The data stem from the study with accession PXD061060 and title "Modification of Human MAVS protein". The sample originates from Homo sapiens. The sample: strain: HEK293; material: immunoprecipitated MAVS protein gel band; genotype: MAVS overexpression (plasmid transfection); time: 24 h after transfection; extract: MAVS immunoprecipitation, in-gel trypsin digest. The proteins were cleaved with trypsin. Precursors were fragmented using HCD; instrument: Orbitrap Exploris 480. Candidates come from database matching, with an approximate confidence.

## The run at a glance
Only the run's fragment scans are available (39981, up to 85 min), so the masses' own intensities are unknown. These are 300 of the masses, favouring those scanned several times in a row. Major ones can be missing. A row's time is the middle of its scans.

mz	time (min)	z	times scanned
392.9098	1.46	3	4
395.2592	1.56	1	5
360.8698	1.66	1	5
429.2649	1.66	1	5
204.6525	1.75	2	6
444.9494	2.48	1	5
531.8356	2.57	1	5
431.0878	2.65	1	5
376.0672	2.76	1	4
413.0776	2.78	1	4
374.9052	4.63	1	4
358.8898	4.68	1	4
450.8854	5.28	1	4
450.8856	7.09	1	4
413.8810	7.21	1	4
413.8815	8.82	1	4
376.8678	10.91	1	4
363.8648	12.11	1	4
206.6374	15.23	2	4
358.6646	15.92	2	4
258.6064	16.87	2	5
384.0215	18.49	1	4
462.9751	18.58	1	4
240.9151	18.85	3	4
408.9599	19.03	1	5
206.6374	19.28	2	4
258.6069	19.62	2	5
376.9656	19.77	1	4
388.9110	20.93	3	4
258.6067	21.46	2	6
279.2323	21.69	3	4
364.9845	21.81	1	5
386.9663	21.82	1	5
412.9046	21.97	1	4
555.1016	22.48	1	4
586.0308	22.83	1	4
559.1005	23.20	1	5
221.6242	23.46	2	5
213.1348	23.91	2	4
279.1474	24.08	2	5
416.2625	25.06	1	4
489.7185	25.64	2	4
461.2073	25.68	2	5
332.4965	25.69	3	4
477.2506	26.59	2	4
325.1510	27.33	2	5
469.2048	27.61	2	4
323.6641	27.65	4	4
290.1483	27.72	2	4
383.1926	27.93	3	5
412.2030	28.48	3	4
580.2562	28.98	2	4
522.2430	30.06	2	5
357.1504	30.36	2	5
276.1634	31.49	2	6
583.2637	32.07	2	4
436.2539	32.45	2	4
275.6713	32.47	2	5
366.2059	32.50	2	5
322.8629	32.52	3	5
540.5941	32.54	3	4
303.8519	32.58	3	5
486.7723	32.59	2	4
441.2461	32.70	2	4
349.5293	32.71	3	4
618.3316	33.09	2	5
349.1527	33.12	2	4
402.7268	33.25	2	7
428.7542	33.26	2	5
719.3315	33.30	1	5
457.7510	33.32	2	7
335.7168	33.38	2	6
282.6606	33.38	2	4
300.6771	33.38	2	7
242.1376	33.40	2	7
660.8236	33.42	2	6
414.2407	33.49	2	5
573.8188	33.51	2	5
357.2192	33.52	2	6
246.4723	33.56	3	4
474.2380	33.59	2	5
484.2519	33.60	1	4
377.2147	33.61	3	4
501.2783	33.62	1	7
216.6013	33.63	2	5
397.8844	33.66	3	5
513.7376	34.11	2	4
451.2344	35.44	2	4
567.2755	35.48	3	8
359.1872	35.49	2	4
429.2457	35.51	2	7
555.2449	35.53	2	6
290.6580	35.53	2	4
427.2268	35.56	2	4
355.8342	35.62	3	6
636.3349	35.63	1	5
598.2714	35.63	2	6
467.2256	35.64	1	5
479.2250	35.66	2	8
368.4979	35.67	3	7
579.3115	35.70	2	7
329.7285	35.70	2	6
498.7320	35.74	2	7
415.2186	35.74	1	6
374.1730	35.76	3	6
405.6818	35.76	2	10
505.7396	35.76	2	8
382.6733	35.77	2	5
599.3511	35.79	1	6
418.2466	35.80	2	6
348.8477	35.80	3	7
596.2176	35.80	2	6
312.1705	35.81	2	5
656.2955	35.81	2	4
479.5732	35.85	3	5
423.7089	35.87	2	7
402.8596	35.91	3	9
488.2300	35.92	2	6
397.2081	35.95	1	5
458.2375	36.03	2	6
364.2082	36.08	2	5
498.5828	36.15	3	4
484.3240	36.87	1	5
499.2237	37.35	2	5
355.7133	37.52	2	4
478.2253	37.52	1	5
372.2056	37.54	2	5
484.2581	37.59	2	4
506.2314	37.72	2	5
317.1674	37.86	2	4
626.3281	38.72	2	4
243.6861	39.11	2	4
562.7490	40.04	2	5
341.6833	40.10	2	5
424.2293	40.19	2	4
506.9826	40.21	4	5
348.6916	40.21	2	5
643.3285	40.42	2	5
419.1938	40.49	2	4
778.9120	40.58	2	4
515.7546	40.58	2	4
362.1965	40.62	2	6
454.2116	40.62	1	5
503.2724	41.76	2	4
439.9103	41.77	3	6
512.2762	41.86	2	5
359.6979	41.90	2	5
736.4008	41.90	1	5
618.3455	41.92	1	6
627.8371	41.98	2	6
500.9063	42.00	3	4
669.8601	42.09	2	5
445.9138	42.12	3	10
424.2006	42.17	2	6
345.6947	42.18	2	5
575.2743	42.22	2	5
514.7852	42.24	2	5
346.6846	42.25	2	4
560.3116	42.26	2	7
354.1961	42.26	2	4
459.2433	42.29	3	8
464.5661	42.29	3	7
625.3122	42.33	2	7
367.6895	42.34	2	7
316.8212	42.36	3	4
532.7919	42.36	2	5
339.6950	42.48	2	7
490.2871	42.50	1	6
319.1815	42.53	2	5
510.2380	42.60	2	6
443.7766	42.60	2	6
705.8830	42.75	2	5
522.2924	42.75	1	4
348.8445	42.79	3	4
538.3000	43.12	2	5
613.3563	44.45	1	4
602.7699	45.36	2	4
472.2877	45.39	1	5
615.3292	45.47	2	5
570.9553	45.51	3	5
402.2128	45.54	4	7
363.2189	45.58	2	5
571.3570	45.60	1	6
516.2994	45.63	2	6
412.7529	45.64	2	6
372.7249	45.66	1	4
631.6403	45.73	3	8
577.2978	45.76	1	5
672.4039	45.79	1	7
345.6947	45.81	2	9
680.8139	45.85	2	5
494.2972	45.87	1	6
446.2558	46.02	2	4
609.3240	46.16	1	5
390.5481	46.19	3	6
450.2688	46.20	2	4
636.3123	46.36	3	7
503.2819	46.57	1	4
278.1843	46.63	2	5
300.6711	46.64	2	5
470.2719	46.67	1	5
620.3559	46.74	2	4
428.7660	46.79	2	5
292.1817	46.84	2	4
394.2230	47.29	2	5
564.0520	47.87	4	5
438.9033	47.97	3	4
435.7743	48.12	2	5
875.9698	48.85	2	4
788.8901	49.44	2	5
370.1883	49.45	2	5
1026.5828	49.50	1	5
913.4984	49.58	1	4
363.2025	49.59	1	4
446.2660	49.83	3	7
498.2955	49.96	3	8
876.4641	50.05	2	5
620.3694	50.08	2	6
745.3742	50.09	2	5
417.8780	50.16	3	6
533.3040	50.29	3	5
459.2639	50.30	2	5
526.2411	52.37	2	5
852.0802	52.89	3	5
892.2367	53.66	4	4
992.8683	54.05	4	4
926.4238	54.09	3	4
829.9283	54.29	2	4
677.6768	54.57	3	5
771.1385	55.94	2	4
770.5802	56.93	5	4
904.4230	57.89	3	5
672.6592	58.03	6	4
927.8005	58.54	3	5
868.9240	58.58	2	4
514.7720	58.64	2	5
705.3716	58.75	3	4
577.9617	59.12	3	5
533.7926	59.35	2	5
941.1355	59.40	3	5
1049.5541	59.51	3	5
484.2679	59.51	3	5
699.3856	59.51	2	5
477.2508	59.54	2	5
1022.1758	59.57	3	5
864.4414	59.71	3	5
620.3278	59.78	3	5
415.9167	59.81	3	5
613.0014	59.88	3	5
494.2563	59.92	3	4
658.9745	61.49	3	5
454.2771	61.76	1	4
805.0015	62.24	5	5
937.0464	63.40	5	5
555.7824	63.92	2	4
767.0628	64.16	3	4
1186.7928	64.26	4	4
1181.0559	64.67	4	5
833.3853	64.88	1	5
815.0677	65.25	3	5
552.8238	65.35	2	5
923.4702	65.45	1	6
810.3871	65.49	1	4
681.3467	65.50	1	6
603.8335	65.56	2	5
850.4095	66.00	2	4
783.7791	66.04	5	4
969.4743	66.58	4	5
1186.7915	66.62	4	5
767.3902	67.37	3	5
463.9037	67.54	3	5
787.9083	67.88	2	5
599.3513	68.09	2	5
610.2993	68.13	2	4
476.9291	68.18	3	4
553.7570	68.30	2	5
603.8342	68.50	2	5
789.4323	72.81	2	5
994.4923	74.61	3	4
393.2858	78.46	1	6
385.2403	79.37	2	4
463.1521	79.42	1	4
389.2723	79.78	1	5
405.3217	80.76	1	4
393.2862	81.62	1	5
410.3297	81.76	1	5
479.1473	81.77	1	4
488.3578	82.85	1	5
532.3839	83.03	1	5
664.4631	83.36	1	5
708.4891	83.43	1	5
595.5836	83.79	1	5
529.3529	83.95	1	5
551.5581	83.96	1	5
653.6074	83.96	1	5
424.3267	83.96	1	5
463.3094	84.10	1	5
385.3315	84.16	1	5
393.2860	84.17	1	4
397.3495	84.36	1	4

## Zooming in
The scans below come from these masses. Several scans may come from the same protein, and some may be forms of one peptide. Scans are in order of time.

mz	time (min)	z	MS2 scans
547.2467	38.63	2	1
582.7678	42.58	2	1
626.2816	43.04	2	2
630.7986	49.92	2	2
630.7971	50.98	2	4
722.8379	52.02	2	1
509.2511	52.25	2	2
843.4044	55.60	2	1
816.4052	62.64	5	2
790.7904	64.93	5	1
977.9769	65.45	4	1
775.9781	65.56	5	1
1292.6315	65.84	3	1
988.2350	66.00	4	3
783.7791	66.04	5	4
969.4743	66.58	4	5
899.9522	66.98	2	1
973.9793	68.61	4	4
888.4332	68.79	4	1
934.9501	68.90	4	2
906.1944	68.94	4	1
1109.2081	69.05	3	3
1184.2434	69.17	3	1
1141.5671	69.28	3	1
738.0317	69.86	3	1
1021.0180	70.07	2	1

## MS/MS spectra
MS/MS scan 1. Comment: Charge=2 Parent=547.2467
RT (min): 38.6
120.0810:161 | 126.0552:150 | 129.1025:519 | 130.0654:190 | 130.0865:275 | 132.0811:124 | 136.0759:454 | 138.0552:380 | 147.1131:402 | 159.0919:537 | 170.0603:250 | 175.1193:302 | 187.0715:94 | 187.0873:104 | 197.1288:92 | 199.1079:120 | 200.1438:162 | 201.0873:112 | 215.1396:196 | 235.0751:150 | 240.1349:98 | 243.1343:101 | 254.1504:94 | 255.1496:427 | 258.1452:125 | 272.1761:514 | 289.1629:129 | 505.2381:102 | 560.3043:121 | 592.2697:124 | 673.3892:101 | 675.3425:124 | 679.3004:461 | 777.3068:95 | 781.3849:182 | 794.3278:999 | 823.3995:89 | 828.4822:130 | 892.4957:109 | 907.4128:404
Proposed peptides:
* WLDSSSENR [99%]
Marked peaks: 159.0919 imm W, 175.1193 y1, 272.1761 a2, 289.1629 y2, 505.2381 y4, 592.2697 y5, 679.3004 y6, 777.3068 y7-NH3, 794.3278 y7, 907.4128 y8

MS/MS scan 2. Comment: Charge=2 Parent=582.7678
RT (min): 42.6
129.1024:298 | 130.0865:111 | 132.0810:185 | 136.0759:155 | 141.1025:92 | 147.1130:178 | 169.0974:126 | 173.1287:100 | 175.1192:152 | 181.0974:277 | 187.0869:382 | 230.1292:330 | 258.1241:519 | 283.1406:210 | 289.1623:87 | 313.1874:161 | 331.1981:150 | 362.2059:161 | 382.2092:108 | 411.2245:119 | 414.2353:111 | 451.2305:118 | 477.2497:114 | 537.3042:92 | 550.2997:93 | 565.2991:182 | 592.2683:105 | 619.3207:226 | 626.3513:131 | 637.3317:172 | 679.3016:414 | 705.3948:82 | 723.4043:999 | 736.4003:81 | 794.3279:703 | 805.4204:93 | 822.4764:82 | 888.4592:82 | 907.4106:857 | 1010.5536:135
Compared with scan 1, the neutral mass is about 71.04 Da heavier. Recurring here: that scan's y1, y2, y5, y6, y7 and y8.
Proposed peptides:
* AWLDSSSENR [99%]
Marked peaks: 175.1192 y1, 230.1292 a2, 258.1241 b2, 289.1623 y2, 592.2683 y5, 679.3016 y6, 794.3279 y7, 907.4106 y8

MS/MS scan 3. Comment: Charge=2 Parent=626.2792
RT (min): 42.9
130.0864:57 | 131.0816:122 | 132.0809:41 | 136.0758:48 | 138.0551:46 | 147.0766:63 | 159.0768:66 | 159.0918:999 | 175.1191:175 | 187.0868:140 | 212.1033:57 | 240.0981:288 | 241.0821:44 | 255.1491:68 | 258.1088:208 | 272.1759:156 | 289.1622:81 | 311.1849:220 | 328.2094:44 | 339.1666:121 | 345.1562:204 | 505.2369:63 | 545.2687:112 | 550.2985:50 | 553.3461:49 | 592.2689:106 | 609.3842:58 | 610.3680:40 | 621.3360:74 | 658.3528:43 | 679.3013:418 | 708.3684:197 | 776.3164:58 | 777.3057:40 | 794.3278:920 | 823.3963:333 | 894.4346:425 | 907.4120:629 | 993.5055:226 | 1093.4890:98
Compared with scan 2, this peptide measures about 87.02 Da heavier. The peaks in common include scan 2's y1, y2, y5, y6, y7 and y8. Shifted by that mass: that scan's b2 to 345.1562 (b3 here).
Proposed peptides:
* SAWLDSSSENR [90%]
Marked peaks: 131.0816 a2, 159.0768 b2, 159.0918 imm W, 175.1191 y1, 289.1622 y2, 345.1562 b3, 505.2369 y4, 592.2689 y5, 679.3013 y6, 776.3164 y7-H2O, 777.3057 y7-NH3, 794.3278 y7, 907.4120 y8, 1093.4890 y9

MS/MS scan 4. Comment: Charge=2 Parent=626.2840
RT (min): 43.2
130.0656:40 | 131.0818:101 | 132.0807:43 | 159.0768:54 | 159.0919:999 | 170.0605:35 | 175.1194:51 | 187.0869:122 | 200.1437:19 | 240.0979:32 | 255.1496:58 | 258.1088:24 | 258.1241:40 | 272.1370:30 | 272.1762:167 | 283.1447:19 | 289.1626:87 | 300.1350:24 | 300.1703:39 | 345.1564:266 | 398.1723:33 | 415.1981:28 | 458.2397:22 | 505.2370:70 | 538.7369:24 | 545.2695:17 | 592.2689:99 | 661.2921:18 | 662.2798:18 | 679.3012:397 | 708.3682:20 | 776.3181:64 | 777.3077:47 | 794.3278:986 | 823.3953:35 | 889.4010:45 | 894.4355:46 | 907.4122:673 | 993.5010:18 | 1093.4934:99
The same precursor as scan 3 and at about the same time. The peaks in common include scan 3's y1, y2, y4, y5, y6, y7, y8 and y9.
Proposed peptides:
* SAWLDSSSENR [99%]
Marked peaks: 131.0818 a2, 159.0768 b2, 159.0919 imm W, 175.1194 y1, 258.1241 internal-AW, 272.1370 y2-NH3, 272.1762 internal-WL-CO, 289.1626 y2, 300.1703 internal-WL, 345.1564 b3, 415.1981 internal-WLD, 458.2397 b4, 505.2370 y4, 538.7369 y9-NH3 2+, 592.2689 y5, 661.2921 y6-H2O, 662.2798 y6-NH3, 679.3012 y6, 776.3181 y7-H2O, 777.3077 y7-NH3, 794.3278 y7, 889.4010 y8-H2O, 907.4122 y8, 1093.4934 y9

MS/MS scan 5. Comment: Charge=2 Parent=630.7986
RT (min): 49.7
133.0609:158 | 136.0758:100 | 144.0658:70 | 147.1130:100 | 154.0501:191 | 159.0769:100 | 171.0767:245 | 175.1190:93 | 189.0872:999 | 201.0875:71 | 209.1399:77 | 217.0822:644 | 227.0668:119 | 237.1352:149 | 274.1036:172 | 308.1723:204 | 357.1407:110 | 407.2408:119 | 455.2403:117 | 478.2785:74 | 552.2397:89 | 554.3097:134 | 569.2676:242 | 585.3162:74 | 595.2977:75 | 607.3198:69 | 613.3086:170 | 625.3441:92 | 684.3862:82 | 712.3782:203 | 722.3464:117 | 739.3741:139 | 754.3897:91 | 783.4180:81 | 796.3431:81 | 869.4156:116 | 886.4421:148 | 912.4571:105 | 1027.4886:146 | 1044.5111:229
Proposed peptides:
* SEGTFGIHVAEN [99%]
Marked peaks: 133.0609 y1, 159.0769 internal-GT, 189.0872 a2, 201.0875 internal-AE, 209.1399 internal-HV-CO, 217.0822 b2, 237.1352 internal-HV, 274.1036 b3, 308.1723 internal-GIH, 357.1407 b4-H2O, 407.2408 internal-GIHV, 455.2403 internal-FGIH, 552.2397 y5-NH3, 569.2676 y5, 722.3464 y7-NH3, 739.3741 y7, 869.4156 y8-NH3, 886.4421 y8, 1027.4886 y10-NH3, 1044.5111 y10

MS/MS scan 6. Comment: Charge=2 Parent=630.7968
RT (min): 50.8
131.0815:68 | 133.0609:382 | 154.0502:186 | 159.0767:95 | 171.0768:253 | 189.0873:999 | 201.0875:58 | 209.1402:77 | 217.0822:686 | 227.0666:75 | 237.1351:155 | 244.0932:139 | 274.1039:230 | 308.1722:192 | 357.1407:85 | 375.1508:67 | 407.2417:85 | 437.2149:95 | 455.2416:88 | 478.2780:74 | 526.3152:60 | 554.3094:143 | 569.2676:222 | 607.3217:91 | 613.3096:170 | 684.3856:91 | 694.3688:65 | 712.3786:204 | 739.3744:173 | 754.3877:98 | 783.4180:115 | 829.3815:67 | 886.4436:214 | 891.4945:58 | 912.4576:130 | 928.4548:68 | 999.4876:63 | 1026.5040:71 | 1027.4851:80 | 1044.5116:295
Same precursor as scan 5. Recurring here: scan 5's b2, b3, y1, y5, y7, y8 and y10.
Proposed peptides:
* SEGTFGIHVAEN [99%]
Marked peaks: 131.0815 internal-GT-CO, 133.0609 y1, 159.0767 internal-GT, 189.0873 a2, 201.0875 internal-AE, 209.1402 internal-HV-CO, 217.0822 b2, 237.1351 internal-HV, 244.0932 y2-H2O, 274.1039 b3, 308.1722 internal-GIH, 357.1407 b4-H2O, 375.1508 b4, 407.2417 internal-GIHV, 437.2149 internal-HVAE, 455.2416 internal-FGIH, 569.2676 y5, 739.3744 y7, 829.3815 b8, 886.4436 y8, 928.4548 b9, 999.4876 b10, 1026.5040 y10-H2O, 1027.4851 y10-NH3, 1044.5116 y10

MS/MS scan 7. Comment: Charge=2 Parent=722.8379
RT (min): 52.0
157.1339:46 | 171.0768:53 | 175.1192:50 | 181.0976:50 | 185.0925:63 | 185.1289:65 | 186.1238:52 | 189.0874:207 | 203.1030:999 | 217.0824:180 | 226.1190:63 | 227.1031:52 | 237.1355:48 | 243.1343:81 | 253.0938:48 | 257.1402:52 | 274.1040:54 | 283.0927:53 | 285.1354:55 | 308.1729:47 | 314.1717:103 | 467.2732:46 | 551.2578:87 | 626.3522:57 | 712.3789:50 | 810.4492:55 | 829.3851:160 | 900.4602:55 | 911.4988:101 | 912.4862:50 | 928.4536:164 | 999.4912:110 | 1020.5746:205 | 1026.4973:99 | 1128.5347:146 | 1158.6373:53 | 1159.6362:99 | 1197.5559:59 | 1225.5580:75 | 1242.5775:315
Against scan 6, the neutral mass is about 184.08 Da heavier. The peaks in common include scan 6's b2, b3, b8, b9 and b10.
Proposed peptides:
* SEGTFGIHVAENPS [99%]
Marked peaks: 185.0925 y2-H2O, 189.0874 a2, 203.1030 y2, 217.0824 b2, 237.1355 internal-HV, 274.1040 b3, 308.1729 internal-GIH, 829.3851 b8, 900.4602 a9, 928.4536 b9, 999.4912 b10, 1128.5347 b11, 1225.5580 b12-NH3, 1242.5775 b12

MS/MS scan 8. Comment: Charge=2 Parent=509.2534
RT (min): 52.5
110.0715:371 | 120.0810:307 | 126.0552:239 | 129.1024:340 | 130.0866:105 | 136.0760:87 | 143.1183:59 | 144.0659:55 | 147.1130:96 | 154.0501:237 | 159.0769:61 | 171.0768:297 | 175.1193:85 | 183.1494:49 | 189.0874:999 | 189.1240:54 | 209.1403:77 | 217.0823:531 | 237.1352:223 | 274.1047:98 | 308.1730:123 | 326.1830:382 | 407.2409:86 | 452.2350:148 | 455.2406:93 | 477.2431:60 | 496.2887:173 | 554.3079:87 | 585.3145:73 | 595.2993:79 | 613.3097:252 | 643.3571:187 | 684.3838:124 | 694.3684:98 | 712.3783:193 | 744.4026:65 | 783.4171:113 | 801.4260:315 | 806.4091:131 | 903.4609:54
Compared with scan 6, this peptide measures about 243.09 Da lighter. Recurring here: that scan's b2 and b3. Moved by the same mass: that scan's y5 to 326.1830 (y3 here), y7 to 496.2887 (y5 here), y8 to 643.3571 (y6 here), y10 to 801.4260 (y8 here).
Proposed peptides:
* SEGTFGIHVA [99%]
Marked peaks: 110.0715 imm H, 120.0810 imm F, 159.0769 internal-GT, 189.0874 a2, 189.1240 y2, 209.1403 internal-HV-CO, 217.0823 b2, 237.1352 internal-HV, 274.1047 b3, 308.1730 y3-H2O, 326.1830 y3, 407.2409 internal-GIHV, 455.2406 internal-FGIH, 496.2887 y5, 643.3571 y6, 744.4026 y7, 783.4171 y8-H2O, 801.4260 y8

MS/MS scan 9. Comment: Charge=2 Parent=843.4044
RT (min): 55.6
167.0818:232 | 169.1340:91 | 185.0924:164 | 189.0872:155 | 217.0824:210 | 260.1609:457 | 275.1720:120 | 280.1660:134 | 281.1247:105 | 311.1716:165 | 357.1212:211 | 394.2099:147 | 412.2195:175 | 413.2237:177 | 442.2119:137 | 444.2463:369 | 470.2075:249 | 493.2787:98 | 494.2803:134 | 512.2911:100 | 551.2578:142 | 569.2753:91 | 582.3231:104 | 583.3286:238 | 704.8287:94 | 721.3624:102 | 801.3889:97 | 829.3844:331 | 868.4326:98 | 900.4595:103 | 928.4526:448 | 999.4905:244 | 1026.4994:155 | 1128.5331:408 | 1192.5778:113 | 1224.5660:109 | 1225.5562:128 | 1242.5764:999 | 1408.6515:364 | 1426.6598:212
Against scan 7, the neutral mass is about 241.13 Da heavier. Recurring here: scan 7's b2, b8, b9, b10, b11 and b12. Moved by the same mass: that scan's y2 to 444.2463 (y4 here).
Proposed peptides:
* SEGTFGIHVAENPSIQ [85%]
Marked peaks: 167.0818 internal-PS-H2O, 185.0924 internal-PS, 189.0872 a2, 217.0824 b2, 260.1609 y2, 412.2195 internal-NPSI, 444.2463 y4, 704.8287 b14-H2O 2+, 801.3889 a8, 829.3844 b8, 900.4595 a9, 928.4526 b9, 999.4905 b10, 1128.5331 b11, 1224.5660 b12-H2O, 1225.5562 b12-NH3, 1242.5764 b12, 1408.6515 b14-H2O, 1426.6598 b14

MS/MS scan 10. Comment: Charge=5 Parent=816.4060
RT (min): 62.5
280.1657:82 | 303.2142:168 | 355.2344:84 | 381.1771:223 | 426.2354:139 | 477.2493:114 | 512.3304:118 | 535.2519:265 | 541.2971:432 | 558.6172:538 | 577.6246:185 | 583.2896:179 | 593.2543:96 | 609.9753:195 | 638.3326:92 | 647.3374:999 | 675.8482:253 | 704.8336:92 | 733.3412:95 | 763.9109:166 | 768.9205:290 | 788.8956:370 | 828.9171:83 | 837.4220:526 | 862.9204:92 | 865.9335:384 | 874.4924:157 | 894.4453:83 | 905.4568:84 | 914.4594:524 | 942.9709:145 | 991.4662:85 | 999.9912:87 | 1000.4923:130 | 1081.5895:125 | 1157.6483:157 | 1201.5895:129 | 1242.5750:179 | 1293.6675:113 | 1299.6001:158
Proposed peptides:
* SEGTFGIH(+57.02)VAENPSIQLLEGNPGPPADPDGGPRPQADRK [10%]
* SE(+57.02)GTFGIHVAENPSIQLLEGNPGPPADPDGGPRPQADRK [10%]
* SEGTFGIHVAE(+57.02)NPSIQLLEGNPGPPADPDGGPRPQADRK [10%]
Marked peaks (best match): 303.2142 y2, 355.2344 internal-IQL, 381.1771 internal-PPAD, 426.2354 internal-PSIQ, 535.2519 internal-PGPPAD, 541.2971 y10 2+, 558.6172 y16 3+, 577.6246 y17 3+, 593.2543 internal-PPADPD, 609.9753 y18 3+, 638.3326 y12-H2O 2+, 647.3374 y12 2+, 733.3412 b14-H2O 2+, 788.8956 y15 2+, 837.4220 y16 2+, 862.9204 b16 2+, 865.9335 y17 2+, 905.4568 y18-H2O 2+, 914.4594 y18 2+, 999.9912 y20 2+, 1000.4923 y20 2+ M+1, 1081.5895 y10, 1293.6675 y12, 1299.6001 b12

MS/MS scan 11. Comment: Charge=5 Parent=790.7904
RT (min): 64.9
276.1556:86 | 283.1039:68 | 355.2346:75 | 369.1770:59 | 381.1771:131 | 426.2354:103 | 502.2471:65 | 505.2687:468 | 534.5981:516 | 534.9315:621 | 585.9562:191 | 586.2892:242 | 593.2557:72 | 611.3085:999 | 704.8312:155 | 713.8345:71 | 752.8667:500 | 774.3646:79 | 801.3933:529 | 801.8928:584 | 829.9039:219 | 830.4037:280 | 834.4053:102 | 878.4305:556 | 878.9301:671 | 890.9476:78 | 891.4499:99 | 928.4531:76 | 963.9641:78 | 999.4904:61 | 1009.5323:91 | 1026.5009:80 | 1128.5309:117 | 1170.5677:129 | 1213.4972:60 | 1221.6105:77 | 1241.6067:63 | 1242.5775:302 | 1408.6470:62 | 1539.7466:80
Proposed peptides:
* SEGTFGIHVAENPSIQLLEGNPGPPADPD(+57.02)GGPRPQADR [20%]
* SEGTFGIHVAENPSIQLLEGNPGPPAD(+57.02)PDGGPRPQADR [20%]
Marked peaks (best match): 355.2346 internal-IQL, 381.1771 internal-PPAD, 426.2354 internal-PSIQ, 534.9315 y15 3+, 586.2892 y5, 704.8312 y13 2+, 713.8345 b14 2+, 801.8928 y15 2+, 830.4037 y16 2+, 834.4053 b16 2+, 878.9301 y17 2+, 890.9476 b17 2+, 891.4499 b17 2+ M+1, 928.4531 b9, 999.4904 b10, 1128.5309 b11, 1242.5775 b12, 1408.6470 y13, 1539.7466 b15

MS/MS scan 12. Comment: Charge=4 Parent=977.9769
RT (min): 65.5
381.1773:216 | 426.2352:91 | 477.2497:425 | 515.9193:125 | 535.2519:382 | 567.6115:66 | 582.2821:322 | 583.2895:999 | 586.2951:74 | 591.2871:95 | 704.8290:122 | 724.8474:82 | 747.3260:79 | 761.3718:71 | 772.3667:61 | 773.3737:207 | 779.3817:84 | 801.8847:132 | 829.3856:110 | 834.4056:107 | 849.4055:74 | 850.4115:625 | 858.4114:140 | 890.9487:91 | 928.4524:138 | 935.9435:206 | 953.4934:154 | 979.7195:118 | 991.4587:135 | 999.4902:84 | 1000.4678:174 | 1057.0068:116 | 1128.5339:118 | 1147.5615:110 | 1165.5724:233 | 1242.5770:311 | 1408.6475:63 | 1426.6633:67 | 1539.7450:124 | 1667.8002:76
Proposed peptides: no peptide assigned

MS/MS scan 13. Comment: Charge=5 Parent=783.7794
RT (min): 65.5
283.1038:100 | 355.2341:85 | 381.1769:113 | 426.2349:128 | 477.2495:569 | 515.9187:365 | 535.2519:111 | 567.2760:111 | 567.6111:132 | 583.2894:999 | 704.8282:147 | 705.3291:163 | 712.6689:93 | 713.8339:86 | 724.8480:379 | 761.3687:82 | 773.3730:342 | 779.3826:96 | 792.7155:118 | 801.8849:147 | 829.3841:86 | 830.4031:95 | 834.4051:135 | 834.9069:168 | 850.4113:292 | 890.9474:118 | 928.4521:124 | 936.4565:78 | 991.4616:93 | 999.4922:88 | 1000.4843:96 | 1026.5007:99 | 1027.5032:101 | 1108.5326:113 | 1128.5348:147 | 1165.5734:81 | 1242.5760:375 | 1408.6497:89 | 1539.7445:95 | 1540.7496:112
Proposed peptides:
* SEGTFGIHVAENPSIQLLEGNPGPPADPDGGPRPQADR + a sodium ion in place of a proton (+21.982 Da) (site open) [40%]
Marked peaks: 355.2341 internal-IQL, 381.1769 internal-PPAD, 426.2349 internal-PSIQ, 477.2495 y9 2+, 515.9187 y15 3+, 535.2519 internal-PGPPAD, 567.2760 y17 3+, 567.6111 y17 3+ M+1, 583.2894 y11 2+, 704.8282 b14-H2O 2+, 705.3291 b14-H2O 2+ M+1, 713.8339 b14 2+, 724.8480 y14 2+, 761.3687 b15-H2O 2+, 773.3730 y15 2+, 792.7155 y23 3+, 801.8849 y16 2+, 829.3841 b8, 830.4031 y24 3+, 834.4051 b16 2+, 834.9069 b16 2+ M+1, 850.4113 y17 2+, 890.9474 b17 2+, 928.4521 b9, 936.4565 y9-NH3, 999.4922 b10, 1108.5326 b21 2+, 1128.5348 b11, 1165.5734 y11, 1242.5760 b12, 1408.6497 b14-H2O, 1539.7445 b15, 1540.7496 b15 M+1

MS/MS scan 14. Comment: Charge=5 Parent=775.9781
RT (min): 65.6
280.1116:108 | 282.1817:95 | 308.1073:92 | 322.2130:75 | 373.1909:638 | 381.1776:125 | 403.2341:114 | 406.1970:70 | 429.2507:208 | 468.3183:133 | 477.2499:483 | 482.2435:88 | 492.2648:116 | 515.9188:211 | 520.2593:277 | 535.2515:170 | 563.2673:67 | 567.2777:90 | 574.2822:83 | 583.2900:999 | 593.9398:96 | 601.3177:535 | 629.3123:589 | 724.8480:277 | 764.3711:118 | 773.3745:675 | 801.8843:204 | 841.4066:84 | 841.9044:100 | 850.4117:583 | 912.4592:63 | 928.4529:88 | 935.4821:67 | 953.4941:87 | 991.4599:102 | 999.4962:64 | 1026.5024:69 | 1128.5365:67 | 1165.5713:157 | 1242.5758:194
Proposed peptides:
* SEGTFGIHVAENPSIQLLEGN(-17.03)PGPPADPDGGPRPQADR [25%]
* SEGTFGIHVAENPSIQ(-17.03)LLEGNPGPPADPDGGPRPQADR [10%]
Marked peaks (best match): 381.1776 internal-PPAD, 468.3183 internal-IQLL, 477.2499 y9 2+, 515.9188 y15 3+, 535.2515 internal-PGPPAD, 567.2777 y17 3+, 574.2822 y11-H2O 2+, 583.2900 y11 2+, 724.8480 y14 2+, 764.3711 y15-H2O 2+, 773.3745 y15 2+, 801.8843 y16 2+, 841.4066 y17-H2O 2+, 841.9044 y17-NH3 2+, 850.4117 y17 2+, 928.4529 b9, 935.4821 y9-H2O, 953.4941 y9, 999.4962 b10, 1128.5365 b11, 1165.5713 y11, 1242.5758 b12

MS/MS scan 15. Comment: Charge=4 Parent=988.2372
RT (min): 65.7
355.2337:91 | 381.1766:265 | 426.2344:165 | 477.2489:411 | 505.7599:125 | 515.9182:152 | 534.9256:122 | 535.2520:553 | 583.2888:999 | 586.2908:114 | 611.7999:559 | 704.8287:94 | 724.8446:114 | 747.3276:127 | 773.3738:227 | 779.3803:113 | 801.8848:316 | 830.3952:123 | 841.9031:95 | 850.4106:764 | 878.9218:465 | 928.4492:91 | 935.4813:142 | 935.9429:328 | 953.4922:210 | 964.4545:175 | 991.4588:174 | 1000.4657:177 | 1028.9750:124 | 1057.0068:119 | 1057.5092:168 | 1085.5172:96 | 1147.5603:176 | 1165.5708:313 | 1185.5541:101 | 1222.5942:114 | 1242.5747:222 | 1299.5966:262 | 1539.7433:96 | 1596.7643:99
Proposed peptides: none found

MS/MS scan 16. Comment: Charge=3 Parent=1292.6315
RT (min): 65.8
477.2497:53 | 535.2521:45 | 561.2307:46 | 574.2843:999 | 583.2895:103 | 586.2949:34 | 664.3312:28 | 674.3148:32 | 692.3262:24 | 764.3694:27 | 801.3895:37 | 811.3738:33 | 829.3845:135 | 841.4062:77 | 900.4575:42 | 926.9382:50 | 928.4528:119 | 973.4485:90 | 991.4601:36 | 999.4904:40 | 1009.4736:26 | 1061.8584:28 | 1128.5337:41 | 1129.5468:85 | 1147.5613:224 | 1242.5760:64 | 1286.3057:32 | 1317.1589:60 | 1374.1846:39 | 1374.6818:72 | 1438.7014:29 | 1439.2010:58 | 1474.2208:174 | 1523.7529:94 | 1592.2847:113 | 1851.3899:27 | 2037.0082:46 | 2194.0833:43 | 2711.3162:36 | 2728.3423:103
Proposed peptides:
* SEGTFGIHVAENPSIQLLEGN(-17.03)PGPPADPDGGPRPQADR [20%]
* SEGTFGIHVAENPSIQ(-17.03)LLEGNPGPPADPDGGPRPQADR [10%]
Marked peaks (best match): 477.2497 y9 2+, 535.2521 internal-PGPPAD, 561.2307 b6-H2O, 574.2843 y11-H2O 2+, 583.2895 y11 2+, 586.2949 y5, 664.3312 a7, 674.3148 b7-H2O, 692.3262 b7, 764.3694 y15-H2O 2+, 801.3895 a8, 811.3738 b8-H2O, 829.3845 b8, 841.4062 y17-H2O 2+, 900.4575 a9, 928.4528 b9, 999.4904 b10, 1128.5337 b11, 1147.5613 y11-H2O, 1242.5760 b12, 1374.6818 y27 2+, 1439.2010 y28 2+, 1851.3899 b37 2+, 2711.3162 b27

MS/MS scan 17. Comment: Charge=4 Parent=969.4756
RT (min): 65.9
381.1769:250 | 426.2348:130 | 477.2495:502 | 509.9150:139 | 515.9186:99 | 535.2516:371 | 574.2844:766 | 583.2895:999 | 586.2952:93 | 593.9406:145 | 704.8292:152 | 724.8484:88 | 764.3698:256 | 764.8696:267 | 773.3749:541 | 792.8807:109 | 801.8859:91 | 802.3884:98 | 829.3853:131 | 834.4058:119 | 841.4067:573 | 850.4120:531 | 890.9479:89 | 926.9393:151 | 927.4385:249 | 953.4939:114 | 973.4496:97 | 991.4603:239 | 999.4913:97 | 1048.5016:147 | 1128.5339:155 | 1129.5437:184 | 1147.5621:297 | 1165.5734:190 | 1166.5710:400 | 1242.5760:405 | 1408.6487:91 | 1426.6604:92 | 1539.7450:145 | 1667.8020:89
Proposed peptides: no confident match

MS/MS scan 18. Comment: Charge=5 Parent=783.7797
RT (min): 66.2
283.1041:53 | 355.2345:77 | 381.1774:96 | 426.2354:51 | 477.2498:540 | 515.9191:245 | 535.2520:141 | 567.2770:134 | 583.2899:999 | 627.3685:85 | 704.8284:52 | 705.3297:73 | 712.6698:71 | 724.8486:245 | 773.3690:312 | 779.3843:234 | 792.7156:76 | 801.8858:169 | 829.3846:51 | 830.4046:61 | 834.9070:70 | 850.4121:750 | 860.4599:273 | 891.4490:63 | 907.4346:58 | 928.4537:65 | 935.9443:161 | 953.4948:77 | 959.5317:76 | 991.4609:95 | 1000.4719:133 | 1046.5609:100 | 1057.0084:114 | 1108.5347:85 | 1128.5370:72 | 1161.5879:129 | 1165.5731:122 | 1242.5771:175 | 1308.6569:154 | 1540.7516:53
Proposed peptides: unassigned

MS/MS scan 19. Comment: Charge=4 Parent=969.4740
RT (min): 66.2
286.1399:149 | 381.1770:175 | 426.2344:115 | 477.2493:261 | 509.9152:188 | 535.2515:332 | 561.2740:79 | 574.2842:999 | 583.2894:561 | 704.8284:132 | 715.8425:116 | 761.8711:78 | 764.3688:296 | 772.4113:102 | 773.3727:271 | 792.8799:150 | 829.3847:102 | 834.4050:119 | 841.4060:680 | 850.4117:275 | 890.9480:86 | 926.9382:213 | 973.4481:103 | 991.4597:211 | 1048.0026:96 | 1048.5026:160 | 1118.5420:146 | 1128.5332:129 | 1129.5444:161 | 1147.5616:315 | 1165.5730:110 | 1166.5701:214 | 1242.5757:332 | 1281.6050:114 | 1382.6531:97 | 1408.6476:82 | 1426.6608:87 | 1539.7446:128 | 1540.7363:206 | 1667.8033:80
Proposed peptides:
* SEGTFGIHVAENPSIQLLEGNPGPPAD(-18.01)PDGGPRPQADR [20%]
* SEGTFGIHVAENPSIQLLEGNPGPPADPD(-18.01)GGPRPQADR [15%]
Marked peaks (best match): 426.2344 internal-PSIQ, 477.2493 y9 2+, 509.9152 y15 3+, 561.2740 y17 3+, 574.2842 y11-H2O 2+, 583.2894 y11 2+, 704.8284 b14-H2O 2+, 715.8425 y14 2+, 764.3688 y15 2+, 792.8799 y16 2+, 829.3847 b8, 834.4050 b16 2+, 841.4060 y17 2+, 890.9480 b17 2+, 926.9382 y19 2+, 991.4597 y20 2+, 1048.0026 y21 2+, 1048.5026 y21 2+ M+1, 1128.5332 b11, 1129.5444 b34 3+, 1147.5616 y11-H2O, 1165.5730 y11, 1242.5757 b12, 1408.6476 b14-H2O, 1426.6608 b14, 1539.7446 b15, 1540.7363 b15 M+1, 1667.8033 b16

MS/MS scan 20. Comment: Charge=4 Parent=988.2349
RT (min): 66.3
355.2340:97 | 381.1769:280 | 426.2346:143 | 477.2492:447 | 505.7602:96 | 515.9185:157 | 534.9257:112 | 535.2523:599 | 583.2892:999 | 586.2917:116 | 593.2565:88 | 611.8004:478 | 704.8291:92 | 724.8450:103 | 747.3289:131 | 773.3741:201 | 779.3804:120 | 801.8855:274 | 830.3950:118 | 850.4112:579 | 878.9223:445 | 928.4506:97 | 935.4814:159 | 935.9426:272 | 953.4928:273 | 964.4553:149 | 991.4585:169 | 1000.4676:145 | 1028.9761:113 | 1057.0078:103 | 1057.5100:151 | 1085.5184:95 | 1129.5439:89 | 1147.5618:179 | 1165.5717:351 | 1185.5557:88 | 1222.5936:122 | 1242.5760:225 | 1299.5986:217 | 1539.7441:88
Proposed peptides: no confident match

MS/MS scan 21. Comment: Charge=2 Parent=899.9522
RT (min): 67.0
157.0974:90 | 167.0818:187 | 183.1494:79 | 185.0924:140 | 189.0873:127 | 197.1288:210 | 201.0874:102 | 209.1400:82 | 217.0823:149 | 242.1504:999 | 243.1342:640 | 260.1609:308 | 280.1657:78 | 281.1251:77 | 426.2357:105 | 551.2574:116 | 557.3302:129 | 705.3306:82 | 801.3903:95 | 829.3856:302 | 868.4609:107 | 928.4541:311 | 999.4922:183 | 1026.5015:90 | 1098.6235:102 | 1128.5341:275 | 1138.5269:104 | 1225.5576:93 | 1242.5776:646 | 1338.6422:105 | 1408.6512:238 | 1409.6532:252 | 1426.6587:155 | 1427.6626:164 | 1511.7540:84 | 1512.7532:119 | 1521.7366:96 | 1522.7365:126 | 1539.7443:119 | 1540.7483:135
Compared with scan 9, the neutral mass is about 113.10 Da heavier. Shared peaks include that scan's b2, b8, b9, b10, b11, b12 and b14. Shifted by that mass: that scan's y4 to 557.3302 (y5 here).
Proposed peptides:
* SEGTFGIHVAENPSIQL [99%]
Marked peaks: 157.0974 internal-PS-CO, 167.0818 internal-PS-H2O, 185.0924 internal-PS, 189.0873 a2, 201.0874 internal-AE, 217.0823 b2, 242.1504 y2-H2O, 243.1342 y2-NH3, 260.1609 y2, 426.2357 internal-PSIQ, 557.3302 y5, 801.3903 a8, 829.3856 b8, 928.4541 b9, 999.4922 b10, 1128.5341 b11, 1225.5576 b12-NH3, 1242.5776 b12, 1408.6512 b14-H2O, 1409.6532 b14-H2O M+1, 1426.6587 b14, 1427.6626 b14 M+1, 1511.7540 a15, 1512.7532 a15 M+1, 1521.7366 b15-H2O, 1522.7365 b15-H2O M+1, 1539.7443 b15, 1540.7483 b15 M+1

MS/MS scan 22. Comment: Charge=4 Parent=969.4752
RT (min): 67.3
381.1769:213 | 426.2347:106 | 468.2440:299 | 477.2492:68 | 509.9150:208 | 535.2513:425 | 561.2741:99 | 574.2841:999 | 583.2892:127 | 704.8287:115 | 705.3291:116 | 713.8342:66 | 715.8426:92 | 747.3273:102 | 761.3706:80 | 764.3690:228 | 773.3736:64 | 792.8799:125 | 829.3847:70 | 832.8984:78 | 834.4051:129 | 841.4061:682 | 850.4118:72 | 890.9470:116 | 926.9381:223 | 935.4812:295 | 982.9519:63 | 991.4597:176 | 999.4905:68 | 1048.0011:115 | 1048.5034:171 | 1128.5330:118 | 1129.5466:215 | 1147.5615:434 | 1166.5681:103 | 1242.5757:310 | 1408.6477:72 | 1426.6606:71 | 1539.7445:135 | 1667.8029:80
Proposed peptides:
* SEGTFGIHVAENPSIQLLEGNPGPPADPDGGPRPQAD(-18.01)R [30%]
Marked peaks: 381.1769 internal-PPAD, 426.2347 internal-PSIQ, 468.2440 y9 2+, 509.9150 y15 3+, 535.2513 internal-PGPPAD, 561.2741 y17 3+, 574.2841 y11 2+, 704.8287 b14-H2O 2+, 705.3291 b14-H2O 2+ M+1, 713.8342 b14 2+, 715.8426 y14 2+, 761.3706 b15-H2O 2+, 764.3690 y15 2+, 792.8799 y16 2+, 829.3847 b8, 832.8984 y17-NH3 2+, 834.4051 b16 2+, 841.4061 y17 2+, 890.9470 b17 2+, 926.9381 y19 2+, 935.4812 y9, 982.9519 y20-NH3 2+, 991.4597 y20 2+, 999.4905 b10, 1048.0011 y21 2+, 1048.5034 y21 2+ M+1, 1128.5330 b11, 1129.5466 y11-H2O, 1147.5615 y11, 1242.5757 b12, 1408.6477 b14-H2O, 1426.6606 b14, 1539.7445 b15, 1667.8029 b16

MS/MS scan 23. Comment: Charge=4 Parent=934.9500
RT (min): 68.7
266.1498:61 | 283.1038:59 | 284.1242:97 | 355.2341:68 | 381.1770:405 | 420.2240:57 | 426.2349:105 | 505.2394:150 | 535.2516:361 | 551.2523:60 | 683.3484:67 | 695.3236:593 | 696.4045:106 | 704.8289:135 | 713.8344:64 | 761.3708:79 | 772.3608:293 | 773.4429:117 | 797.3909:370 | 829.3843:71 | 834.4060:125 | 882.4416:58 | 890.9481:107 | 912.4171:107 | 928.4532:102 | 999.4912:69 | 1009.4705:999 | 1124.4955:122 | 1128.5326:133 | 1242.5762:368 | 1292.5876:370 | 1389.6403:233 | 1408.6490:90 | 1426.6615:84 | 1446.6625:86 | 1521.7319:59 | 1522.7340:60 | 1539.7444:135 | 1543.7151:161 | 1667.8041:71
Relative to scan 21, the neutral mass is about 1937.88 Da heavier. Recurring here: that scan's b8, b9, b10, b11, b12, b14 and b15.
Proposed peptides:
* SEGTFGIHVAENPSIQLLEGNPGPPADPDGGPRPQAD [99%]
Marked peaks: 266.1498 internal-PPA, 284.1242 internal-PAD, 355.2341 internal-IQL, 381.1770 internal-PPAD, 420.2240 internal-PGPPA, 426.2349 internal-PSIQ, 505.2394 y10 2+, 535.2516 internal-PGPPAD, 683.3484 y6, 695.3236 y14 2+, 704.8289 b14-H2O 2+, 713.8344 b14 2+, 761.3708 b15-H2O 2+, 772.3608 y16 2+, 797.3909 y8, 829.3843 b8, 834.4060 b16 2+, 882.4416 b17-NH3 2+, 890.9481 b17 2+, 912.4171 y9, 928.4532 b9, 999.4912 b10, 1009.4705 y10, 1124.4955 y11, 1128.5326 b11, 1242.5762 b12, 1292.5876 y13, 1389.6403 y14, 1408.6490 b14-H2O, 1426.6615 b14, 1446.6625 y15, 1521.7319 b15-H2O, 1522.7340 b15-H2O M+1, 1539.7444 b15, 1543.7151 y16, 1667.8041 b16

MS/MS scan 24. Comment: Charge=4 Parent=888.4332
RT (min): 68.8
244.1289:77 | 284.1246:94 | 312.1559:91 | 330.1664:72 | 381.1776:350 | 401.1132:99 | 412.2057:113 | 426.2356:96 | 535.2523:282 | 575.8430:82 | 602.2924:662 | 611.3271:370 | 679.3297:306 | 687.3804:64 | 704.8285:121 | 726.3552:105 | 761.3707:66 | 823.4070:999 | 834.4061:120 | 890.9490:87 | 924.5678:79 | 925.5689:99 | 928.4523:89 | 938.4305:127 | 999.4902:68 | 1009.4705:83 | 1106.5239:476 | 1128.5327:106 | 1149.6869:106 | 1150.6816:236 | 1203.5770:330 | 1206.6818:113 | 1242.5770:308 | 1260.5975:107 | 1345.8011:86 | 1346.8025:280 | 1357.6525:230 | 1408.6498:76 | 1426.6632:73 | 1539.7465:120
Relative to scan 23, this peptide measures about 186.07 Da lighter. Recurring here: scan 23's b9, b10, b11, b12, b14, b15, b16 2+ and b17 2+. Moved by the same mass, divided by the ion's charge: that scan's y8 to 611.3271 (y6 here), y9 to 726.3552 (y7 here), y10 to 823.4070 (y8 here), y10 2+ to 412.2057 (y8 2+ here), y11 to 938.4305 (y9 here).
Proposed peptides:
* SEGTFGIHVAENPSIQLLEGNPGPPADPDGGPRPQ [99%]
Marked peaks: 244.1289 y2, 284.1246 internal-PAD, 381.1776 internal-PPAD, 412.2057 y8 2+, 426.2356 internal-PSIQ, 535.2523 internal-PGPPAD, 602.2924 y12 2+, 611.3271 y6, 679.3297 y14 2+, 704.8285 b14-H2O 2+, 726.3552 y7, 761.3707 b15-H2O 2+, 823.4070 y8, 834.4061 b16 2+, 890.9490 b17 2+, 928.4523 b9, 938.4305 y9, 999.4902 b10, 1009.4705 y10, 1106.5239 y11, 1128.5327 b11, 1203.5770 y12, 1242.5770 b12, 1260.5975 y13, 1357.6525 y14, 1408.6498 b14-H2O, 1426.6632 b14, 1539.7465 b15

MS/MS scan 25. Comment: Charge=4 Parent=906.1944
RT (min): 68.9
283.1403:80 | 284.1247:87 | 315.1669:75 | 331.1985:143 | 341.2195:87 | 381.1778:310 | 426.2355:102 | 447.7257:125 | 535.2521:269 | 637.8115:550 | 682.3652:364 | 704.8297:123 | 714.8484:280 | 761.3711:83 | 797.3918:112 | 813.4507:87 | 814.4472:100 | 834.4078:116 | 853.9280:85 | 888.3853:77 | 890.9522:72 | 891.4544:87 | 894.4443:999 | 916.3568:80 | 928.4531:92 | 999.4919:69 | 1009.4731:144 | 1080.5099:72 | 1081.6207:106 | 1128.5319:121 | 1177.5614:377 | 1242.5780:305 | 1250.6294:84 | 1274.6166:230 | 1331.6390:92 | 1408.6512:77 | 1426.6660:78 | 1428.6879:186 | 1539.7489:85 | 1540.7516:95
Relative to scan 24, the neutral mass is about 71.04 Da heavier. Shared peaks include that scan's b9, b10, b11, b12, b14, b15, b16 2+ and b17 2+. Moved by the same mass, divided by the ion's charge: scan 24's y2 to 315.1669 (y3 here), y6 to 682.3652 (y7 here), y7 to 797.3918 (y8 here), y8 to 894.4443 (y9 here), y8 2+ to 447.7257 (y9 2+ here).
Proposed peptides:
* SEGTFGIHVAENPSIQLLEGNPGPPADPDGGPRPQA [99%]
Marked peaks: 284.1247 internal-PAD, 315.1669 y3, 381.1778 internal-PPAD, 426.2355 internal-PSIQ, 447.7257 y9 2+, 535.2521 internal-PGPPAD, 637.8115 y13 2+, 682.3652 y7, 704.8297 b14-H2O 2+, 714.8484 y15 2+, 761.3711 b15-H2O 2+, 797.3918 y8, 834.4078 b16 2+, 890.9522 b17 2+, 891.4544 b17 2+ M+1, 894.4443 y9, 928.4531 b9, 999.4919 b10, 1009.4731 y10, 1080.5099 y11, 1128.5319 b11, 1177.5614 y12, 1242.5780 b12, 1274.6166 y13, 1331.6390 y14, 1408.6512 b14-H2O, 1426.6660 b14, 1428.6879 y15, 1539.7489 b15, 1540.7516 b15 M+1

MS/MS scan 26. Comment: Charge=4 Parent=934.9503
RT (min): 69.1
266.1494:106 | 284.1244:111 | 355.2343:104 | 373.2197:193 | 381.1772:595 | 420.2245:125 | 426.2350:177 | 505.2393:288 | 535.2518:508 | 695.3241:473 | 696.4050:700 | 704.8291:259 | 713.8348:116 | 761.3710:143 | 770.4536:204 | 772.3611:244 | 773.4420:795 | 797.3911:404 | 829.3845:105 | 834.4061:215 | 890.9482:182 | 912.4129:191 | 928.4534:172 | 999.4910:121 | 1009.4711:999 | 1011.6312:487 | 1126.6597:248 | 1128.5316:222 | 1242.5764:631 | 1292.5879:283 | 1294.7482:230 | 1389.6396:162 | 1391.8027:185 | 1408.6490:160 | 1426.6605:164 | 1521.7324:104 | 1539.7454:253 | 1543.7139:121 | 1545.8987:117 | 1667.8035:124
Same precursor as scan 23 and at about the same time. Recurring here: scan 23's y9, y10, y10 2+, y13, y14, y14 2+, y16 and y16 2+.
Proposed peptides:
* SEGTFGIHVAENPSIQLLEGNPGPPADPDGGPRPQAD [90%]
Marked peaks: 266.1494 internal-PPA, 284.1244 internal-PAD, 355.2343 internal-IQL, 381.1772 internal-PPAD, 420.2245 internal-PGPPA, 426.2350 internal-PSIQ, 505.2393 y10 2+, 535.2518 internal-PGPPAD, 695.3241 y14 2+, 704.8291 b14-H2O 2+, 713.8348 b14 2+, 761.3710 b15-H2O 2+, 772.3611 y16 2+, 797.3911 y8, 829.3845 b8, 834.4061 b16 2+, 890.9482 b17 2+, 912.4129 y9, 928.4534 b9, 999.4910 b10, 1009.4711 y10, 1128.5316 b11, 1242.5764 b12, 1292.5879 y13, 1389.6396 y14, 1408.6490 b14-H2O, 1426.6605 b14, 1521.7324 b15-H2O, 1539.7454 b15, 1543.7139 y16, 1667.8035 b16

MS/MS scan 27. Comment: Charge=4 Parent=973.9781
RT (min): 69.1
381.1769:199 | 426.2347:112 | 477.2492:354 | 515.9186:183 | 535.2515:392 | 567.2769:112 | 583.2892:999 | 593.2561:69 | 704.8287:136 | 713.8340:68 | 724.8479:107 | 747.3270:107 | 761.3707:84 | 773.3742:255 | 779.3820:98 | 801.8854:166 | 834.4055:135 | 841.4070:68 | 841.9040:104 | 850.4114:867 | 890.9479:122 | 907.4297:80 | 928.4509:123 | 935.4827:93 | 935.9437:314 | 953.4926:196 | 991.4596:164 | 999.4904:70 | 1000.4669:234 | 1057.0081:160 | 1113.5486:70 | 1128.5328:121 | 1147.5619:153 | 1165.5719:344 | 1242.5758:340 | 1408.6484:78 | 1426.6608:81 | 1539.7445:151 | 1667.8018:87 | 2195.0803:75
Compared with scan 26, this peptide measures about 156.11 Da heavier. Shared peaks include scan 26's b11, b12, b14, b14 2+, b15, b16, b16 2+ and b17 2+. Shifted by that mass, divided by the ion's charge: that scan's y8 to 953.4926 (y9 here), y10 to 1165.5719 (y11 here), y10 2+ to 583.2892 (y11 2+ here), y14 2+ to 773.3742 (y15 2+ here), y16 2+ to 850.4114 (y17 2+ here).
Proposed peptides:
* SEGTFGIHVAENPSIQLLEGNPGPPADPDGGPRPQADR [90%]
Marked peaks: 381.1769 internal-PPAD, 426.2347 internal-PSIQ, 477.2492 y9 2+, 515.9186 y15 3+, 535.2515 internal-PGPPAD, 567.2769 y17 3+, 583.2892 y11 2+, 593.2561 internal-PPADPD, 704.8287 b14-H2O 2+, 713.8340 b14 2+, 724.8479 y14 2+, 761.3707 b15-H2O 2+, 773.3742 y15 2+, 801.8854 y16 2+, 834.4055 b16 2+, 841.4070 y17-H2O 2+, 841.9040 y17-NH3 2+, 850.4114 y17 2+, 890.9479 b17 2+, 907.4297 y18 2+, 928.4509 b9, 935.4827 y9-H2O, 935.9437 y19 2+, 953.4926 y9, 991.4596 y20-H2O 2+, 999.4904 b10, 1000.4669 y20 2+, 1057.0081 y21 2+, 1113.5486 y22 2+, 1128.5328 b11, 1147.5619 y11-H2O, 1165.5719 y11, 1242.5758 b12, 1408.6484 b14-H2O, 1426.6608 b14, 1539.7445 b15, 1667.8018 b16

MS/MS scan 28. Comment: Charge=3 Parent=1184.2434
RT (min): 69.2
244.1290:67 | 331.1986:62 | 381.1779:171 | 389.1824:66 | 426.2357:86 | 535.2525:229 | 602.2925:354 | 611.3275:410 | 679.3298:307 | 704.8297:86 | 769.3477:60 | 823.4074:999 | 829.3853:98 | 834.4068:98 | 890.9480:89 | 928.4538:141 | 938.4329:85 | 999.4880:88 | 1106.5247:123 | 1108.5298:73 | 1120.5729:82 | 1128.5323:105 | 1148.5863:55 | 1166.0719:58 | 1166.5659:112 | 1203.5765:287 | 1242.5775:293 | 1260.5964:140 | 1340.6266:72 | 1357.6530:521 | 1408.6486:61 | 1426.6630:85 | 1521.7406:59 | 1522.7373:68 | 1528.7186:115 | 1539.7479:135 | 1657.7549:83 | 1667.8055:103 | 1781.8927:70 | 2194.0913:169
The same neutral mass as scan 24, in a different charge state and at about the same time. Shared peaks include scan 24's y8, y9, y11, y12, y12 2+, y13, y14 and y14 2+.
Proposed peptides:
* SEGTFGIHVAENPSIQLLEGNPGPPADPDGGPRPQ [99%]
Marked peaks: 244.1290 y2, 381.1779 internal-PPAD, 426.2357 internal-PSIQ, 535.2525 internal-PGPPAD, 602.2925 y12 2+, 611.3275 y6, 679.3298 y14 2+, 704.8297 b14-H2O 2+, 823.4074 y8, 829.3853 b8, 834.4068 b16 2+, 890.9480 b17 2+, 928.4538 b9, 938.4329 y9, 999.4880 b10, 1106.5247 y11, 1128.5323 b11, 1166.0719 b23-NH3 2+, 1166.5659 b23-NH3 2+ M+1, 1203.5765 y12, 1242.5775 b12, 1260.5964 y13, 1340.6266 y14-NH3, 1357.6530 y14, 1408.6486 b14-H2O, 1426.6630 b14, 1521.7406 b15-H2O, 1522.7373 b15-H2O M+1, 1528.7186 y16, 1539.7479 b15, 1657.7549 y17, 1667.8055 b16, 2194.0913 b21

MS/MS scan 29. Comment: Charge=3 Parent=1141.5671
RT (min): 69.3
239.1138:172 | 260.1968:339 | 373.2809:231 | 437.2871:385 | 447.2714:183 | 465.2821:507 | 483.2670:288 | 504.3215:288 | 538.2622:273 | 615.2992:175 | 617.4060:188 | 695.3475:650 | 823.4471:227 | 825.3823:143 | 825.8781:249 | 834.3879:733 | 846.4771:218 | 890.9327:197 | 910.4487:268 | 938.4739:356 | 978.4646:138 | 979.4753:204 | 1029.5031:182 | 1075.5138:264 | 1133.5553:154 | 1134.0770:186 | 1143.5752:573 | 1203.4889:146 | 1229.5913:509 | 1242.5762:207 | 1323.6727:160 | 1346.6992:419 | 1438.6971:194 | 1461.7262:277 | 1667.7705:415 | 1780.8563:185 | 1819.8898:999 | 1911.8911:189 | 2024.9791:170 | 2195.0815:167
Against scan 25, this peptide measures about 199.07 Da lighter. Recurring here: scan 25's b12. Moved by the same mass, divided by the ion's charge: that scan's y15 to 1229.5913 (y13 here), y15 2+ to 615.2992 (y13 2+ here).
Proposed peptides:
* SEGTFGIHVAENPSIQLLEGNPGPPADPDGGPRP [60%]
Marked peaks: 483.2670 y5, 538.2622 y11 2+, 615.2992 y13 2+, 695.3475 y7, 910.4487 b9-H2O, 978.4646 y10, 1075.5138 y11, 1229.5913 y13, 1242.5762 b12

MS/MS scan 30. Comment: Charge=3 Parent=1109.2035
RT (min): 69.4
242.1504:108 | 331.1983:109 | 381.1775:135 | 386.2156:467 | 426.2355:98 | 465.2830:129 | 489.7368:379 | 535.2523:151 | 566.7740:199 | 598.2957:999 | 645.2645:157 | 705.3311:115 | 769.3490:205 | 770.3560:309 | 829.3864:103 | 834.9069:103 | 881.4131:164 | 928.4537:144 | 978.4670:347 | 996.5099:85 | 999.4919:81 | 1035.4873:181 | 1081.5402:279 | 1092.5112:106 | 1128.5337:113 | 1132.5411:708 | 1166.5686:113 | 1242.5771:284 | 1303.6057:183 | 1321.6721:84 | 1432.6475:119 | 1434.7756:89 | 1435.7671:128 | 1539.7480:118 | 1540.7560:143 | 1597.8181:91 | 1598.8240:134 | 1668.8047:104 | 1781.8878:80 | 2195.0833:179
Compared with scan 24, the neutral mass is about 225.12 Da lighter. Recurring here: scan 24's b9, b10, b11, b12 and b15. Shifted by that mass, divided by the ion's charge: that scan's y6 to 386.2156 (y4 here), y8 to 598.2957 (y6 here), y11 to 881.4131 (y9 here), y12 to 978.4670 (y10 here), y12 2+ to 489.7368 (y10 2+ here).
Proposed peptides:
* SEGTFGIHVAENPSIQLLEGNPGPPADPDGGPR [90%]
Marked peaks: 242.1504 internal-IQ, 381.1775 internal-PPAD, 386.2156 y4, 426.2355 internal-PSIQ, 489.7368 y10 2+, 535.2523 internal-PGPPAD, 566.7740 y12 2+, 598.2957 y6, 829.3864 b8, 881.4131 y9, 928.4537 b9, 978.4670 y10, 999.4919 b10, 1035.4873 y11, 1128.5337 b11, 1132.5411 y12, 1242.5771 b12, 1303.6057 y14, 1432.6475 y15, 1539.7480 b15, 1540.7560 b15 M+1

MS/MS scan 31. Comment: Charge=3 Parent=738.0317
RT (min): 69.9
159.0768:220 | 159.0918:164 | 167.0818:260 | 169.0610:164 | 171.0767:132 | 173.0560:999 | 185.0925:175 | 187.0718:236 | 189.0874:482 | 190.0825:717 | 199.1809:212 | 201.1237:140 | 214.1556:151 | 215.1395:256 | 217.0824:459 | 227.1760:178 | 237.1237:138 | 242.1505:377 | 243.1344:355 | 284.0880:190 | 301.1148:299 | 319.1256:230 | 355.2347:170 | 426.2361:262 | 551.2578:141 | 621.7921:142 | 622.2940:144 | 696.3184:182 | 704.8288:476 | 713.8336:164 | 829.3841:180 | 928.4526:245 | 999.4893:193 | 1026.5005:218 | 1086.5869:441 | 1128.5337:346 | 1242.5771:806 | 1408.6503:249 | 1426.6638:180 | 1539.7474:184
Against scan 21, the neutral mass is about 413.18 Da heavier. The peaks in common include that scan's b2, b8, b9, b10, b11, b12, b14 and b15.
Proposed peptides:
* SEGTFGIHVAENPSIQLLEGN [99%]
Marked peaks: 159.0768 internal-GT, 167.0818 internal-PS-H2O, 169.0610 internal-EG-H2O, 173.0560 y2-NH3, 185.0925 internal-PS, 187.0718 internal-EG, 189.0874 a2, 190.0825 y2, 199.1809 internal-LL-CO, 201.1237 internal-SI, 214.1556 internal-IQ-CO, 215.1395 internal-LE-CO, 217.0824 b2, 227.1760 internal-LL, 242.1505 internal-IQ, 243.1344 internal-LE, 301.1148 y3-H2O, 319.1256 y3, 355.2347 internal-IQL, 426.2361 internal-PSIQ, 621.7921 b12 2+, 622.2940 b12 2+ M+1, 704.8288 b14-H2O 2+, 713.8336 b14 2+, 829.3841 b8, 928.4526 b9, 999.4893 b10, 1128.5337 b11, 1242.5771 b12, 1408.6503 b14-H2O, 1426.6638 b14, 1539.7474 b15

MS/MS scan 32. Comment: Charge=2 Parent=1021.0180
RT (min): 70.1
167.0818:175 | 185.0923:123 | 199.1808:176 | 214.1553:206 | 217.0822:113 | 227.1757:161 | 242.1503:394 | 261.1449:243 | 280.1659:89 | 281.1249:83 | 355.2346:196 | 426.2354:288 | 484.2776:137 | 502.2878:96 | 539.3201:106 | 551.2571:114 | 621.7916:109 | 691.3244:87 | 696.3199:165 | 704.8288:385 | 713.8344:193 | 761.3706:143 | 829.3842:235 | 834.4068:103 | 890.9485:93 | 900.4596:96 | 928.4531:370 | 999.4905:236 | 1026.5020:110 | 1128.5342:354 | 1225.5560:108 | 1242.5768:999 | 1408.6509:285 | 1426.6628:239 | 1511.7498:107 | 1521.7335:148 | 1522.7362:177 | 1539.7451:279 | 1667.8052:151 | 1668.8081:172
Against scan 31, this peptide measures about 171.05 Da lighter. Recurring here: that scan's b9, b10, b11, b12, b12 2+, b14, b14 2+ and b15.
Proposed peptides:
* SEGTFGIHVAENPSIQLLE [99%]
Marked peaks: 167.0818 internal-PS-H2O, 185.0923 internal-PS, 199.1808 internal-LL-CO, 214.1553 internal-IQ-CO, 217.0822 b2, 227.1757 internal-LL, 242.1503 internal-IQ, 261.1449 y2, 355.2346 internal-IQL, 426.2354 internal-PSIQ, 484.2776 y4-H2O, 502.2878 y4, 539.3201 internal-PSIQL, 621.7916 b12 2+, 704.8288 b14-H2O 2+, 713.8344 b14 2+, 761.3706 b15-H2O 2+, 829.3842 b8, 834.4068 b16 2+, 890.9485 b17 2+, 900.4596 a9, 928.4531 b9, 999.4905 b10, 1128.5342 b11, 1225.5560 b12-NH3, 1242.5768 b12, 1408.6509 b14-H2O, 1426.6628 b14, 1511.7498 a15, 1521.7335 b15-H2O, 1522.7362 b15-H2O M+1, 1539.7451 b15, 1667.8052 b16, 1668.8081 b16 M+1

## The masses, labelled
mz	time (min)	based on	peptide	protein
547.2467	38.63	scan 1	WLDSSSENR	MAVS
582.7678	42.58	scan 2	AWLDSSSENR	MAVS
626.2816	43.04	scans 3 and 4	SAWLDSSSENR	MAVS
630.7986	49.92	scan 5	SEGTFGIHVAEN	MAVS
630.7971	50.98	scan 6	SEGTFGIHVAEN	MAVS
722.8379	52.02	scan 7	SEGTFGIHVAENPS	MAVS
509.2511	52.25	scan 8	SEGTFGIHVA	MAVS
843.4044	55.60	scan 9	SEGTFGIHVAENPSIQ	MAVS
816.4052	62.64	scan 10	SEGTFGIH(+57.02)VAENPSIQLLEGNPGPPADPDGGPRPQADRK (only a guess)	MAVS, if the peptide is right
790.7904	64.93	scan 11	SEGTFGIHVAENPSIQLLEGNPGPPADPD(+57.02)GGPRPQADR (only a guess)	MAVS, if the peptide is right
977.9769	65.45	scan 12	unknown	-
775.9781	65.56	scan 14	SEGTFGIHVAENPSIQLLEGN(-17.03)PGPPADPDGGPRPQADR (only a guess)	MAVS, if the peptide is right
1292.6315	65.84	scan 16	SEGTFGIHVAENPSIQLLEGN(-17.03)PGPPADPDGGPRPQADR (only a guess)	MAVS, if the peptide is right
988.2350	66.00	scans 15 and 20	unknown	-
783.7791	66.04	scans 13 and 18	SEGTFGIHVAENPSIQLLEGNPGPPADPDGGPRPQADR + a sodium ion in place of a proton (+21.982 Da) (site open) (only a guess)	MAVS, if the peptide is right
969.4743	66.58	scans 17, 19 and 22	SEGTFGIHVAENPSIQLLEGNPGPPADPDGGPRPQAD(-18.01)R (only a guess)	MAVS, if the peptide is right
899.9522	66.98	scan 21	SEGTFGIHVAENPSIQL	MAVS
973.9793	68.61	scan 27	SEGTFGIHVAENPSIQLLEGNPGPPADPDGGPRPQADR	MAVS
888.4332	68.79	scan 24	SEGTFGIHVAENPSIQLLEGNPGPPADPDGGPRPQ	MAVS
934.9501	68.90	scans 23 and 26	SEGTFGIHVAENPSIQLLEGNPGPPADPDGGPRPQAD	MAVS
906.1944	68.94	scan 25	SEGTFGIHVAENPSIQLLEGNPGPPADPDGGPRPQA	MAVS
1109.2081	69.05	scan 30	SEGTFGIHVAENPSIQLLEGNPGPPADPDGGPR	MAVS
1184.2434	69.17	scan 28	SEGTFGIHVAENPSIQLLEGNPGPPADPDGGPRPQ	MAVS
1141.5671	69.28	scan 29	SEGTFGIHVAENPSIQLLEGNPGPPADPDGGPRP (uncertain)	MAVS, if the peptide is right
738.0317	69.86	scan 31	SEGTFGIHVAENPSIQLLEGN	MAVS
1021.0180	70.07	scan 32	SEGTFGIHVAENPSIQLLE	MAVS

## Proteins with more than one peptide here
- Scans 1, 2, 3, 4, 5, 6, 7, 8, 9, 21, 23, 24, 25, 26, 27, 28, 30, 31 and 32: 15 peptides of Mitochondrial antiviral-signaling protein (MAVS, Q7Z434). These scans cover residues 402-412 and 462-499 of its 540 residues. Scans 10, 11, 13, 14, 16, 19, 22 and 29 may belong here too.